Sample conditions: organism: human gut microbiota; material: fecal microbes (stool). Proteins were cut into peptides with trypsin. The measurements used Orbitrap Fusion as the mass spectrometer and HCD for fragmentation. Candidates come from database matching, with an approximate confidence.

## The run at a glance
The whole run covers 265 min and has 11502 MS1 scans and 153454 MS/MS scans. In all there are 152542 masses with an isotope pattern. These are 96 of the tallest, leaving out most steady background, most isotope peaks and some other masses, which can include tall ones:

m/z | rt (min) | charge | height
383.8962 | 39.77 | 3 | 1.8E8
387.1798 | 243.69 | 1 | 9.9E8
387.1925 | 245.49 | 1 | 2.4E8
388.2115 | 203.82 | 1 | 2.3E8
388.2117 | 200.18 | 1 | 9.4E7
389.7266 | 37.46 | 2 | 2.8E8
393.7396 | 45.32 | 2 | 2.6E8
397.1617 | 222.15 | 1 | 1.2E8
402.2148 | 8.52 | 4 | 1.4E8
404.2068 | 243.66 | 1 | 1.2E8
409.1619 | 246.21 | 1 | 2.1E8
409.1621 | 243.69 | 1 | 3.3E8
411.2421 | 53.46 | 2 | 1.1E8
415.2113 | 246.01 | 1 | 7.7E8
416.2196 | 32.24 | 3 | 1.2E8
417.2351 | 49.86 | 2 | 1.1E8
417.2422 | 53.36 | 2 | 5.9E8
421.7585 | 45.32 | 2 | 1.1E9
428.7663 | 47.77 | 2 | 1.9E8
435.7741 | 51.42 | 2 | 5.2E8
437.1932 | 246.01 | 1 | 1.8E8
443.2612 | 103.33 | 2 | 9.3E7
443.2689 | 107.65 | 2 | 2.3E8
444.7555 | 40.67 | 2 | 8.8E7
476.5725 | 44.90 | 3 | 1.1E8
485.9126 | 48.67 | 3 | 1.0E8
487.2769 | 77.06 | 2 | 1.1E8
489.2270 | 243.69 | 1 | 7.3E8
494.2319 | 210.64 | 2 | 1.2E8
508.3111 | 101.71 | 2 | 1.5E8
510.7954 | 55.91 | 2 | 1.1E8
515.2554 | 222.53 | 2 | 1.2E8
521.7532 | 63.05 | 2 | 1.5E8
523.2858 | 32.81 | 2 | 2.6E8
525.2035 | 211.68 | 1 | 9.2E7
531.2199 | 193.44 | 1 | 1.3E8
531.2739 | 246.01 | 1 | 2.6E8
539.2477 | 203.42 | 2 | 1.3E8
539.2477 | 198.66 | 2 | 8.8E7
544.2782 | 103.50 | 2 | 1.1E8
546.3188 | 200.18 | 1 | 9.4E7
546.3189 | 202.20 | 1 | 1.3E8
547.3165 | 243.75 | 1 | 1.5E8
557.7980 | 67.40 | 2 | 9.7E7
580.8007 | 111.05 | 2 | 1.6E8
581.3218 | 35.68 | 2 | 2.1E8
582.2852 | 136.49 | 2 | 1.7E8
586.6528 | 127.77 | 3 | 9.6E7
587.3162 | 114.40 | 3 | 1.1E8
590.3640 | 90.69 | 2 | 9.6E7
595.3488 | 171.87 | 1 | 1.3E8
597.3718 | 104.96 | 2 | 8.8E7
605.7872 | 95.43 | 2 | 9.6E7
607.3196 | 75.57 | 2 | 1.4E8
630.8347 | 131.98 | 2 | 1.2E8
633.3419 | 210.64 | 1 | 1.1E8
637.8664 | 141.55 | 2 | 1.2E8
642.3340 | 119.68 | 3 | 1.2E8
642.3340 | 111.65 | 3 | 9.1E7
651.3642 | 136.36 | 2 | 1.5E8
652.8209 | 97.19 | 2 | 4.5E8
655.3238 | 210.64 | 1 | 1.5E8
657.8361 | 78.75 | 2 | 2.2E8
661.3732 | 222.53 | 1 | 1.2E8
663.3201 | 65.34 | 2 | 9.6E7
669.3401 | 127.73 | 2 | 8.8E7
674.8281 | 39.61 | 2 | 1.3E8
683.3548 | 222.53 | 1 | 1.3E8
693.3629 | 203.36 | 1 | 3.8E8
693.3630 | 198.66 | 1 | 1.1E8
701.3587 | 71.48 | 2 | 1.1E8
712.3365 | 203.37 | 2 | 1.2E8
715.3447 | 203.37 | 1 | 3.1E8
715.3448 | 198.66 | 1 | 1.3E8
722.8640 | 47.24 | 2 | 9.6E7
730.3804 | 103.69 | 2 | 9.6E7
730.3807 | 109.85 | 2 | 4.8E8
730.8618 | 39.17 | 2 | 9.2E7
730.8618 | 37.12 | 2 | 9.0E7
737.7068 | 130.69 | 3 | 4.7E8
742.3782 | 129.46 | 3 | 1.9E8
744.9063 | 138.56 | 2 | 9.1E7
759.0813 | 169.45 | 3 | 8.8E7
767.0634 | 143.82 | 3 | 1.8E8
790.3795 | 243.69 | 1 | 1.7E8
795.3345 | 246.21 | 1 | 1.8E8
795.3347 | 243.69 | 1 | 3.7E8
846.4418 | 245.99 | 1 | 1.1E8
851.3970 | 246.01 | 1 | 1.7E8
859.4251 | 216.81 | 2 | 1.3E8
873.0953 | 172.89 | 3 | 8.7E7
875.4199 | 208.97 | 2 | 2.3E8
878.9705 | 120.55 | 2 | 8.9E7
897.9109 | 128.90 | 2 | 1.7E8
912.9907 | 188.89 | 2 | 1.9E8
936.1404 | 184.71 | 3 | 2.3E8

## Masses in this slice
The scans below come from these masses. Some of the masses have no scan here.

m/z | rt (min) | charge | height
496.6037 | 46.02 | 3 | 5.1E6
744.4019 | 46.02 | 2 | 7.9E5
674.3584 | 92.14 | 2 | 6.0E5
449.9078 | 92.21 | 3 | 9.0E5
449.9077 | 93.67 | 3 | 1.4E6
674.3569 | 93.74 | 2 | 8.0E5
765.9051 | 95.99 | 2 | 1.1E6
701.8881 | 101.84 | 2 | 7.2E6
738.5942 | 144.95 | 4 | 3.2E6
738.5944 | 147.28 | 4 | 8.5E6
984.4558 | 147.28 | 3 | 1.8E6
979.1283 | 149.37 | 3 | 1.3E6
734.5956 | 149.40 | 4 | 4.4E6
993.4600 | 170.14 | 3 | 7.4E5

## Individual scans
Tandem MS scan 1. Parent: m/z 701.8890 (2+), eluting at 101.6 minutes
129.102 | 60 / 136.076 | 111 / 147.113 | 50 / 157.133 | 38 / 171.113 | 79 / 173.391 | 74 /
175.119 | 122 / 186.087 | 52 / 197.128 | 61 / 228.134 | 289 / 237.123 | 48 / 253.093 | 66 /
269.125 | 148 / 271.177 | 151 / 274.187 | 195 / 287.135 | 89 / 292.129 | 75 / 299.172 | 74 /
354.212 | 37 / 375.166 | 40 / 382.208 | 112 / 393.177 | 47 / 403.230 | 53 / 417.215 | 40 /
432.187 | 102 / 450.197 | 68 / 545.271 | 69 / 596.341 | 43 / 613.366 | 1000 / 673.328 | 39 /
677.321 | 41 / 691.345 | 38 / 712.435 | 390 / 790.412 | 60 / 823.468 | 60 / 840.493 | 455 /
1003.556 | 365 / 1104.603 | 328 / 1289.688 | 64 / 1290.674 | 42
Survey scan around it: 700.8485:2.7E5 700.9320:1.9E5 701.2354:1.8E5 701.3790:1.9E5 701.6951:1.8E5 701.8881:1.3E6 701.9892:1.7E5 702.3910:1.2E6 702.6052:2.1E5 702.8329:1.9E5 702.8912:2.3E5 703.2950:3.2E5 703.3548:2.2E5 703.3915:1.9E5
Best candidate: IGGATYQVPIEVR
Assignment confidence: near certain
Labelled peaks:
| m/z | ion |
|---|---|
| 136.076 | imm. Y |
| 171.113 | b2 |
| 175.119 | y1 |
| 186.087 | internal-GGA |
| 197.128 | internal-VP |
| 228.134 | b3 |
| 271.177 | a4 |
| 274.187 | y2 |
| 287.135 | internal-GGAT |
| 292.129 | internal-YQ |
| 299.172 | b4 |
| 375.166 | internal-TYQ-H2O |
| 382.208 | b5-H2O |
| 393.177 | internal-TYQ |
| 403.230 | y3 |
| 545.271 | b6-H2O |
| 596.341 | y5-NH3 |
| 613.366 | y5 |
| 673.328 | b7-H2O |
| 691.345 | b7 |
| 712.435 | y6 |
| 790.412 | b8 |
| 823.468 | y7-NH3 |
| 840.493 | y7 |
| 1003.556 | y8 |
| 1104.603 | y9 |
| 1289.688 | y12 |

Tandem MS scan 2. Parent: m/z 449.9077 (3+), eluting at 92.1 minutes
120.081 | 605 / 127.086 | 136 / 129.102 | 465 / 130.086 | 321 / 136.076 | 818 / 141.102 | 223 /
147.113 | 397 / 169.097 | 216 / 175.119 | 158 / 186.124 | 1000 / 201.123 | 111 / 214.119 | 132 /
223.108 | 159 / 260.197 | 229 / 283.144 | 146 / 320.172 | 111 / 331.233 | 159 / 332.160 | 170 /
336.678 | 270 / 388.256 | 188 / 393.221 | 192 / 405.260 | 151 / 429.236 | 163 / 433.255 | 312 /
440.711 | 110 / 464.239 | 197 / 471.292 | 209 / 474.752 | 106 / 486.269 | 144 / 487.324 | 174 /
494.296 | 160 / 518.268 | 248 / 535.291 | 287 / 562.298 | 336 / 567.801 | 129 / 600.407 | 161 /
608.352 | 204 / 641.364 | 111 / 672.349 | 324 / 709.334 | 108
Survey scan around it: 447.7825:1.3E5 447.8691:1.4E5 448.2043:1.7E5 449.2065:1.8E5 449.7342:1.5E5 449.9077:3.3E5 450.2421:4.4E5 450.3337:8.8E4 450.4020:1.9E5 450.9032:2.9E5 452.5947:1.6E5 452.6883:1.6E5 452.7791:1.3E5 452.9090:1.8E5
Best candidate: NVVSYLHGLM(ox)AK
Assignment confidence: near certain
Labelled peaks:
| m/z | ion |
|---|---|
| 129.102 | y1-H2O |
| 130.086 | y1-NH3 |
| 136.076 | imm. Y |
| 147.113 | y1 |
| 186.124 | a2 |
| 201.123 | y2-NH3 |
| 214.119 | b2 |
| 336.678 | y6++ |
| 393.221 | y7++ |
| 471.292 | y5-CH4SO |
| 474.752 | y8++ |
| 486.269 | y9-CH4SO++ |
| 518.268 | y9++ |
| 535.291 | y5 |
| 567.801 | y10++ |
| 608.352 | y6-CH4SO |
| 672.349 | y6 |

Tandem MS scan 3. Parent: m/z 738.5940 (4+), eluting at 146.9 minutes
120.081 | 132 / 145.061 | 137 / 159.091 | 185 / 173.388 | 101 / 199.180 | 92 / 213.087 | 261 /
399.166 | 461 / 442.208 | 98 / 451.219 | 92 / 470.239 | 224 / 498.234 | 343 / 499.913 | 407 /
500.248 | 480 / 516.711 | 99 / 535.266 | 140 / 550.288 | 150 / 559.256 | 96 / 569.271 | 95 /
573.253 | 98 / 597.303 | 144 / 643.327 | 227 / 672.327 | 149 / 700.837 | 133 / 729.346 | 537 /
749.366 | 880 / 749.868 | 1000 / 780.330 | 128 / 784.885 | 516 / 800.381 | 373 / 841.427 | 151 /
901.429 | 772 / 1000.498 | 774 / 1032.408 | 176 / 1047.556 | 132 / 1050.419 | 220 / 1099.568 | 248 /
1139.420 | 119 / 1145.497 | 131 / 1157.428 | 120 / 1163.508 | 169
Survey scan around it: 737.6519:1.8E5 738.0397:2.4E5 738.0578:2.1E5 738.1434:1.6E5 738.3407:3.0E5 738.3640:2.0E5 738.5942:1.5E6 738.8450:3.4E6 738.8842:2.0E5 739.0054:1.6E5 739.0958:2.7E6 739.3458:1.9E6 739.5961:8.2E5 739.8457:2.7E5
Best candidate: SGSFYH(ox)TC(cam)GGSLIAPDWVVTAGHC(cam)ISR
Assignment confidence: toss-up
Labelled peaks:
| m/z | ion |
|---|---|
| 120.081 | imm. F |
| 145.061 | b2 |
| 159.091 | imm. W |
| 213.087 | internal-PD |
| 399.166 | internal-PDW |
| 451.219 | y8++ |
| 498.234 | internal-PDWV |
| 499.913 | y13+++ |
| 500.248 | internal-DWVV |
| 535.266 | y4 |
| 550.288 | y10++ |
| 597.303 | internal-PDWVV |
| 643.327 | y11++ |
| 672.327 | y5 |
| 700.837 | y12++ |
| 729.346 | y6 |
| 749.366 | y13++ |
| 749.868 | y13++ isotope |
| 784.885 | y14++ |
| 800.381 | y7 |
| 841.427 | y15++ |
| 901.429 | y8 |
| 1000.498 | y9 |
| 1099.568 | y10 |
| 1139.420 | b11-H2O |
| 1157.428 | b11 |

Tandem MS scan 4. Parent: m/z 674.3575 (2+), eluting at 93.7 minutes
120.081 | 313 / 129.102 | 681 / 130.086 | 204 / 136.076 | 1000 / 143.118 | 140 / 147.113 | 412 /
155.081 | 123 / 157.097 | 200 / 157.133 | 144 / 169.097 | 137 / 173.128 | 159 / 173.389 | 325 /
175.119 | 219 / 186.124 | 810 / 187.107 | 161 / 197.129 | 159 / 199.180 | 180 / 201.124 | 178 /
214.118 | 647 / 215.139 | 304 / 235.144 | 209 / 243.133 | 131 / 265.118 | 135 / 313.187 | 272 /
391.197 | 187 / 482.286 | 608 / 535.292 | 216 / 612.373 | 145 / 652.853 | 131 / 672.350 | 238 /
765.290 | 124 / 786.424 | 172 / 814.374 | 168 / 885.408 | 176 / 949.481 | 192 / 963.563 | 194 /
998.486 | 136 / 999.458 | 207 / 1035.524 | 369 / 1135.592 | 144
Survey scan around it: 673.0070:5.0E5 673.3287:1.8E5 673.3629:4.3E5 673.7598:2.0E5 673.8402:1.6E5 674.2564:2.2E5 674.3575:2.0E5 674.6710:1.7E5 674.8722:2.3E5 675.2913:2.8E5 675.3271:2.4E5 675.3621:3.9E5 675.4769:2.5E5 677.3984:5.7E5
Same neutral mass as scan 2, in a different charge state, but 2 min later. Shared peaks include that scan's b2, y1, y5 and y6.
Best candidate: NVVSYLHGLM(ox)AK
Assignment confidence: very likely
Labelled peaks:
| m/z | ion |
|---|---|
| 129.102 | y1-H2O |
| 130.086 | y1-NH3 |
| 136.076 | imm. Y |
| 147.113 | y1 |
| 169.097 | internal-VS-H2O |
| 186.124 | a2 |
| 187.107 | internal-VS |
| 201.124 | y2-NH3 |
| 214.118 | b2 |
| 313.187 | b3 |
| 535.292 | y5 |
| 672.350 | y6 |
| 1035.524 | y9 |

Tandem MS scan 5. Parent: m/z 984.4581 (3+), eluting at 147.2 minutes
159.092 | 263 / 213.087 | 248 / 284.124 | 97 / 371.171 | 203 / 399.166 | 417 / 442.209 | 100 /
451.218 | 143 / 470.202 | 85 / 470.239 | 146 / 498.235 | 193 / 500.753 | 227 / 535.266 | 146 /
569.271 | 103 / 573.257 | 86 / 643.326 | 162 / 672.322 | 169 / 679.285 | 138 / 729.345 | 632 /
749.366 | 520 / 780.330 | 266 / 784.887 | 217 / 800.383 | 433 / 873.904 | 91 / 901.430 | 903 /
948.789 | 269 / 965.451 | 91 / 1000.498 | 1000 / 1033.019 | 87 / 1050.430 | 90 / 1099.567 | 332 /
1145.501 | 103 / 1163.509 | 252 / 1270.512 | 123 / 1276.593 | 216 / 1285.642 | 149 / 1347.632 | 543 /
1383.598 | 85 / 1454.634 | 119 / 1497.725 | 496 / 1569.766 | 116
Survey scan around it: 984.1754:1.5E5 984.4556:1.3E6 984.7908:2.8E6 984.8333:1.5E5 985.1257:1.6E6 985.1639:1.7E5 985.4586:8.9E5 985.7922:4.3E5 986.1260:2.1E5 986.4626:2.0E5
Best candidate: unassigned

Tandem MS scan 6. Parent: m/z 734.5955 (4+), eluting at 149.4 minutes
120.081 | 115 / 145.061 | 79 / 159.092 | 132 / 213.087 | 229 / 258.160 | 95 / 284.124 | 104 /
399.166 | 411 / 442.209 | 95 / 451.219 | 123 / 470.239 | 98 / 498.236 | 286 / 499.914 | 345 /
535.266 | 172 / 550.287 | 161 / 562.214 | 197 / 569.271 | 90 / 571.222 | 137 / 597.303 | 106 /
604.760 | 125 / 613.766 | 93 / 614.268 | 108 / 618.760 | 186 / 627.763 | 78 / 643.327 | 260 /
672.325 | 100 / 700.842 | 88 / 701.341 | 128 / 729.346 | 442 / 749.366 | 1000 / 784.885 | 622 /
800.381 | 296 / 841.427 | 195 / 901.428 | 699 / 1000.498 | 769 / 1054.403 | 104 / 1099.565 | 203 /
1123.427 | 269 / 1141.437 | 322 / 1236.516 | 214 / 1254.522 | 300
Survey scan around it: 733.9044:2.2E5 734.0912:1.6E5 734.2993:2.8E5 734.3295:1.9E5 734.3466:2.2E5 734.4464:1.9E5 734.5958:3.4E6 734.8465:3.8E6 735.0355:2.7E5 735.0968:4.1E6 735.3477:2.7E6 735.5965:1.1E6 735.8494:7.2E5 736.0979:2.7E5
Best candidate: SGSFYHTC(cam)GGSLIAPDWVVTAGHC(cam)ISR
Assignment confidence: near certain
Labelled peaks:
| m/z | ion |
|---|---|
| 120.081 | imm. F |
| 145.061 | b2 |
| 159.092 | imm. W |
| 213.087 | internal-PD |
| 284.124 | internal-APD |
| 399.166 | internal-PDW |
| 442.209 | y8-H2O++ |
| 451.219 | y8++ |
| 498.236 | internal-PDWV |
| 499.914 | y13+++ |
| 535.266 | y4 |
| 550.287 | y10++ |
| 562.214 | b11-H2O++ |
| 571.222 | b11++ |
| 597.303 | internal-PDWVV |
| 618.760 | b12-H2O++ |
| 627.763 | b12++ |
| 643.327 | y11++ |
| 672.325 | y5 |
| 700.842 | y12++ |
| 701.341 | y12++ isotope |
| 729.346 | y6 |
| 749.366 | y13++ |
| 784.885 | y14++ |
| 800.381 | y7 |
| 841.427 | y15++ |
| 901.428 | y8 |
| 1000.498 | y9 |
| 1054.403 | b10 |
| 1099.565 | y10 |
| 1123.427 | b11-H2O |
| 1141.437 | b11 |
| 1236.516 | b12-H2O |
| 1254.522 | b12 |

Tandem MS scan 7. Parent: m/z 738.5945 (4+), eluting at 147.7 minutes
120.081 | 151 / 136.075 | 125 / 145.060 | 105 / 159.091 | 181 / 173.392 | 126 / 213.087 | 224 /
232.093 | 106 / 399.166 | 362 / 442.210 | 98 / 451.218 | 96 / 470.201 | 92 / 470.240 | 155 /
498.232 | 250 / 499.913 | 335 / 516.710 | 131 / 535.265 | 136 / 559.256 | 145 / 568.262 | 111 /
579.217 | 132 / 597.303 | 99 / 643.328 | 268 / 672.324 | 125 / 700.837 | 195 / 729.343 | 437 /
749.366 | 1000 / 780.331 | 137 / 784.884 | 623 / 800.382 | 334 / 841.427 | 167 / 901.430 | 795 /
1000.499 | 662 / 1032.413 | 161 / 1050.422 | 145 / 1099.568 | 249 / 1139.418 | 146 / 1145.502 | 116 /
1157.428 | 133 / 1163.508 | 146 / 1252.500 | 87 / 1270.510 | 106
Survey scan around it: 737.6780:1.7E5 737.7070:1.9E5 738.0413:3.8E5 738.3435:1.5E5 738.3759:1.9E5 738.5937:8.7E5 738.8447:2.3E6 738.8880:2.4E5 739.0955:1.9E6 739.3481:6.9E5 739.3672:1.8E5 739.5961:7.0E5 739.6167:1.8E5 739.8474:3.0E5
Compared with scan 6, this peptide measures about 16.00 Da heavier. Recurring here: that scan's y9, y10, y11++, y12++, y13++, y13+++, y14++ and y15++. Moved by the same mass, divided by the ion's charge: scan 6's b11 to 1157.428, b11++ to 579.217, b12 to 1270.510.
Best candidate: SGSFYH(ox)TC(cam)GGSLIAPDWVVTAGHC(cam)ISR
Assignment confidence: toss-up
Labelled peaks:
| m/z | ion |
|---|---|
| 120.081 | imm. F |
| 136.075 | imm. Y |
| 145.060 | b2 |
| 159.091 | imm. W |
| 213.087 | internal-PD |
| 232.093 | b3 |
| 399.166 | internal-PDW |
| 442.210 | y8-H2O++ |
| 451.218 | y8++ |
| 470.201 | internal-APDW |
| 498.232 | internal-PDWV |
| 499.913 | y13+++ |
| 535.265 | y4 |
| 579.217 | b11++ |
| 597.303 | internal-PDWVV |
| 643.328 | y11++ |
| 672.324 | y5 |
| 700.837 | y12++ |
| 729.343 | y6 |
| 749.366 | y13++ |
| 784.884 | y14++ |
| 800.382 | y7 |
| 841.427 | y15++ |
| 901.430 | y8 |
| 1000.499 | y9 |
| 1099.568 | y10 |
| 1139.418 | b11-H2O |
| 1157.428 | b11 |
| 1252.500 | b12-H2O |
| 1270.510 | b12 |

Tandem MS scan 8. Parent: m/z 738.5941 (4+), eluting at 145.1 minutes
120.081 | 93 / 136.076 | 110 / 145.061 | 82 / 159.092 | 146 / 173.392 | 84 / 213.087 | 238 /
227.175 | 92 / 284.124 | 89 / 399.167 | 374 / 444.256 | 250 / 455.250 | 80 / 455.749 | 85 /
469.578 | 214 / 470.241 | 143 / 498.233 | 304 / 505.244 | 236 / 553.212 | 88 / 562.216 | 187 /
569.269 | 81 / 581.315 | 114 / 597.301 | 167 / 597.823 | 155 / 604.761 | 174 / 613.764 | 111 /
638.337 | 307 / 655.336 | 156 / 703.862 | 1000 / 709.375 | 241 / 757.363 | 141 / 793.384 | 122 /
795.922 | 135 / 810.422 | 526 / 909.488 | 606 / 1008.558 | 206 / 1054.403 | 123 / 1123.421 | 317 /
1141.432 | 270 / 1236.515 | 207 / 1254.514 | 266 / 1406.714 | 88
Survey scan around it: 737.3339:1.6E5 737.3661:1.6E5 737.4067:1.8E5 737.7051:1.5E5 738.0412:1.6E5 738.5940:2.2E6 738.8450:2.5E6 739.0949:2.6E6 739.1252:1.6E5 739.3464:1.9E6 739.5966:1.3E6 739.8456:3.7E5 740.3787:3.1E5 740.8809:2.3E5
Best candidate: SGSFYHTC(cam)GGSLIAPDW(ox)VVTAGHC(cam)ISR
Assignment confidence: long shot
Other candidates: SGSFYHTC(cam)GGSLIAP(ox)DWVVTAGHC(cam)ISR, long shot; SGSFYHTC(cam)GGSLIAPDWVVTAGH(ox)C(cam)ISR, long shot
The fragments leave the site open.
Labelled peaks for the first candidate:
| m/z | ion |
|---|---|
| 120.081 | imm. F |
| 136.076 | imm. Y |
| 145.061 | b2 |
| 159.092 | imm. W |
| 284.124 | internal-APD |
| 505.244 | y13+++ |
| 562.216 | b11-H2O++ |
| 757.363 | y13++ |
| 1054.403 | b10 |
| 1123.421 | b11-H2O |
| 1141.432 | b11 |
| 1236.515 | b12-H2O |
| 1254.514 | b12 |

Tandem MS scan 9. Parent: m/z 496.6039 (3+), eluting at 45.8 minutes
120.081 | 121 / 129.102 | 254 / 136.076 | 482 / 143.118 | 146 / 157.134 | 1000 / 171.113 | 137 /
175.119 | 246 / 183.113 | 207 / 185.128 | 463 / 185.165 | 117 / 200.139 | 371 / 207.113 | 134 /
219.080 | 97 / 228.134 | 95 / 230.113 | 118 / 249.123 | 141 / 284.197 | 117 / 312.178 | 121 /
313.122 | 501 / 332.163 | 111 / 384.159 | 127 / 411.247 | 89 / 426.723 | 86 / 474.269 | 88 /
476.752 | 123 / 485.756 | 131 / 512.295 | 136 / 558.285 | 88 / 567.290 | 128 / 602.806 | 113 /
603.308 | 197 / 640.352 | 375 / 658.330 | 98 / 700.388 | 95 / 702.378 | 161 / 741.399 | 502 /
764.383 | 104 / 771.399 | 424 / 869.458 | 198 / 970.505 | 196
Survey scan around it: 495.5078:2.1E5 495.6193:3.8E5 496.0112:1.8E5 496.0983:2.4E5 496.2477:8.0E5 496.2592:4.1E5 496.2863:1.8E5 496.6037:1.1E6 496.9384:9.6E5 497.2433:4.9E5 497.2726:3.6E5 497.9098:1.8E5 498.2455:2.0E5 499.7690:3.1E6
Best candidate: AIVAYTQTGATVHR
Assignment confidence: near certain
Labelled peaks:
| m/z | ion |
|---|---|
| 136.076 | imm. Y |
| 143.118 | internal-VA-CO |
| 157.134 | a2 |
| 171.113 | internal-VA |
| 175.119 | y1 |
| 185.128 | b2 |
| 230.113 | internal-TQ |
| 284.197 | b3 |
| 312.178 | y2 |
| 411.247 | y3 |
| 426.723 | y8-NH3++ |
| 476.752 | y9-H2O++ |
| 485.756 | y9++ |
| 512.295 | y4 |
| 558.285 | y10-H2O++ |
| 567.290 | y10++ |
| 602.806 | y11++ |
| 640.352 | y6 |
| 741.399 | y7 |
| 869.458 | y8 |
| 970.505 | y9 |

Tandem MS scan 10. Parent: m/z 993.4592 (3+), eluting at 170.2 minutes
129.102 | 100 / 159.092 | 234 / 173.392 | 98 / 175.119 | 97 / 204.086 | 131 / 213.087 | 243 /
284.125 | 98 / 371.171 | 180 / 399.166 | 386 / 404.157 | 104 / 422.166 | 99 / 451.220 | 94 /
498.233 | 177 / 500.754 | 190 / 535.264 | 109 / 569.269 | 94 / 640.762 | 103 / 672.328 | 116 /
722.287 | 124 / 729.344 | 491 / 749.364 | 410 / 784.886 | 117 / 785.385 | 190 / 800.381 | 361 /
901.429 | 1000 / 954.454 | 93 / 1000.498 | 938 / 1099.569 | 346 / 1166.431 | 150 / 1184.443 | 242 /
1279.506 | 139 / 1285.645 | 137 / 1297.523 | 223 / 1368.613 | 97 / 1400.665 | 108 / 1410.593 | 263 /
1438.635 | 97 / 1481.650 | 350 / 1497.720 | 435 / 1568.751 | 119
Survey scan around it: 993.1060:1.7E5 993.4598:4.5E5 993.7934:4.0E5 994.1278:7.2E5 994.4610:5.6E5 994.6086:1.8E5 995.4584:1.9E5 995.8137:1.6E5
Compared with scan 6, the neutral mass is about 43.00 Da heavier. Recurring here: that scan's y6, y7, y8, y8++, y9, y10, y13++ and y14++. Shifted by that mass: scan 6's b11 to 1184.443, b12 to 1297.523.
Best candidate: (carb)-SGSFYHTC(cam)GGSLIAPDWVVTAGHC(cam)ISR
Assignment confidence: likely
Labelled peaks:
| m/z | ion |
|---|---|
| 159.092 | imm. W |
| 175.119 | y1 |
| 213.087 | internal-PD |
| 284.125 | internal-APD |
| 399.166 | internal-PDW |
| 404.157 | b4-H2O |
| 422.166 | b4 |
| 451.220 | y8++ |
| 498.233 | internal-PDWV |
| 500.754 | y9++ |
| 535.264 | y4 |
| 672.328 | y5 |
| 722.287 | b6 |
| 729.344 | y6 |
| 749.364 | y13++ |
| 784.886 | y14++ |
| 785.385 | y14++ isotope |
| 800.381 | y7 |
| 901.429 | y8 |
| 1000.498 | y9 |
| 1099.569 | y10 |
| 1166.431 | b11-H2O |
| 1184.443 | b11 |
| 1279.506 | b12-H2O |
| 1285.645 | y11 |
| 1297.523 | b12 |
| 1400.665 | y12 |
| 1410.593 | b13 |
| 1481.650 | b14 |
| 1497.720 | y13 |
| 1568.751 | y14 |

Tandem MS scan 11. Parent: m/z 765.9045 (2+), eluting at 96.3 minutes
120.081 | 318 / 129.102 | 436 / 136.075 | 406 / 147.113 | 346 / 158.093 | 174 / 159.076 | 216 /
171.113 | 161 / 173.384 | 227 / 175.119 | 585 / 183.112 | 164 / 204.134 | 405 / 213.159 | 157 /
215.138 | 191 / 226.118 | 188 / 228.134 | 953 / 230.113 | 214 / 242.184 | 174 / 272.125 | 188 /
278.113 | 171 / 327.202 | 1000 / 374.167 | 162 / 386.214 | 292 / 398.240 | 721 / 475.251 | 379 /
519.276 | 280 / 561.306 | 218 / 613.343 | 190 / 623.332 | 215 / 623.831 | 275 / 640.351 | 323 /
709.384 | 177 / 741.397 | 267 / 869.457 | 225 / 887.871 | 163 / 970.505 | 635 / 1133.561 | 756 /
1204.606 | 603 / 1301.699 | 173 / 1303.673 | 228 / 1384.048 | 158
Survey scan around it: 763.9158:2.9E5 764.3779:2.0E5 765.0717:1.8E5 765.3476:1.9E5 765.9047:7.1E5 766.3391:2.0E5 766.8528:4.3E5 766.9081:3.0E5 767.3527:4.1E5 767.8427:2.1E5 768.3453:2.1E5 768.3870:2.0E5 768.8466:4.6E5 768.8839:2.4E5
Against scan 9, the neutral mass is about 43.00 Da heavier. Shared peaks include scan 9's y1, y6, y7, y8 and y9. Moved by the same mass: scan 9's b2 to 228.134, b3 to 327.202.
Best candidate: (carb)-AIVAYTQTGATVHR
Assignment confidence: very likely
Labelled peaks:
| m/z | ion |
|---|---|
| 136.075 | imm. Y |
| 158.093 | y1-NH3 |
| 159.076 | internal-TG |
| 171.113 | internal-VA |
| 175.119 | y1 |
| 213.159 | internal-IV |
| 228.134 | b2 |
| 230.113 | internal-TQ |
| 327.202 | b3 |
| 398.240 | b4 |
| 561.306 | b5 |
| 640.351 | y6 |
| 741.397 | y7 |
| 869.457 | y8 |
| 970.505 | y9 |
| 1133.561 | y10 |
| 1204.606 | y11 |
| 1303.673 | y12 |

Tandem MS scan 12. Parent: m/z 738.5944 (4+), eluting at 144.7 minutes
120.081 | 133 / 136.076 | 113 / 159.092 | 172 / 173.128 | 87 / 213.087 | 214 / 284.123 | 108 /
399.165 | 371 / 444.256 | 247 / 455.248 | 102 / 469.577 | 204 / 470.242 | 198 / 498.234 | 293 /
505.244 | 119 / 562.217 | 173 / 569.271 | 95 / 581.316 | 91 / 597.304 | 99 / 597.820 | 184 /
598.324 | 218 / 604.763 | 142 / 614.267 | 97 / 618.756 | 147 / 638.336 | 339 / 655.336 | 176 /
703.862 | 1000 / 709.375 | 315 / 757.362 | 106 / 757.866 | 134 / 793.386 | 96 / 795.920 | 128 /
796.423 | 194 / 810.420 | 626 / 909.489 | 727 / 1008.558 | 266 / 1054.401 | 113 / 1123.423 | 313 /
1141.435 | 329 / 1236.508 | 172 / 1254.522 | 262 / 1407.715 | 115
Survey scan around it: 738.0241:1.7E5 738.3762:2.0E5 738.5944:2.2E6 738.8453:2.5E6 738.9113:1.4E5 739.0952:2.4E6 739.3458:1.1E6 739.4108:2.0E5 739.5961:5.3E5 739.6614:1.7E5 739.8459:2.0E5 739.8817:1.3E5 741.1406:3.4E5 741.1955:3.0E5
Best candidate: SGSFYHTC(cam)GGSLIAPDW(ox)VVTAGHC(cam)ISR
Assignment confidence: long shot
Other candidates: SGSFYHTC(cam)GGSLIAP(ox)DWVVTAGHC(cam)ISR, long shot; SGSFYHTC(cam)GGSLIAPDWVVTAGH(ox)C(cam)ISR, long shot
The fragments leave the site open.
Labelled peaks for the first candidate:
| m/z | ion |
|---|---|
| 120.081 | imm. F |
| 136.076 | imm. Y |
| 159.092 | imm. W |
| 284.123 | internal-APD |
| 505.244 | y13+++ |
| 562.217 | b11-H2O++ |
| 618.756 | b12-H2O++ |
| 757.362 | y13++ |
| 757.866 | y13++ isotope |
| 1054.401 | b10 |
| 1123.423 | b11-H2O |
| 1141.435 | b11 |
| 1236.508 | b12-H2O |
| 1254.522 | b12 |

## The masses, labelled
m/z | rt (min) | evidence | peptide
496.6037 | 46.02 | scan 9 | AIVAYTQTGATVHR
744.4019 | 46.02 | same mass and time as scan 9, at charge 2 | AIVAYTQTGATVHR
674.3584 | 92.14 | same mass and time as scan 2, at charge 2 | NVVSYLHGLM(ox)AK
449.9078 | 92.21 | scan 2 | NVVSYLHGLM(ox)AK
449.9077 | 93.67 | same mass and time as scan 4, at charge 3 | NVVSYLHGLM(ox)AK
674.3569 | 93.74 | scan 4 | NVVSYLHGLM(ox)AK
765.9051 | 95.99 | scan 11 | (carb)-AIVAYTQTGATVHR
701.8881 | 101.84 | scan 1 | IGGATYQVPIEVR
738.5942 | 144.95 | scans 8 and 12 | SGSFYHTC(cam)GGSLIAPDW(ox)VVTAGHC(cam)ISR (only a guess)
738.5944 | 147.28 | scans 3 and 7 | SGSFYH(ox)TC(cam)GGSLIAPDWVVTAGHC(cam)ISR (uncertain)
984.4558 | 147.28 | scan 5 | unlabelled
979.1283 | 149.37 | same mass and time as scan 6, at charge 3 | SGSFYHTC(cam)GGSLIAPDWVVTAGHC(cam)ISR
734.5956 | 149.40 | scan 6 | SGSFYHTC(cam)GGSLIAPDWVVTAGHC(cam)ISR
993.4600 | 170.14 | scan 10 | (carb)-SGSFYHTC(cam)GGSLIAPDWVVTAGHC(cam)ISR (uncertain)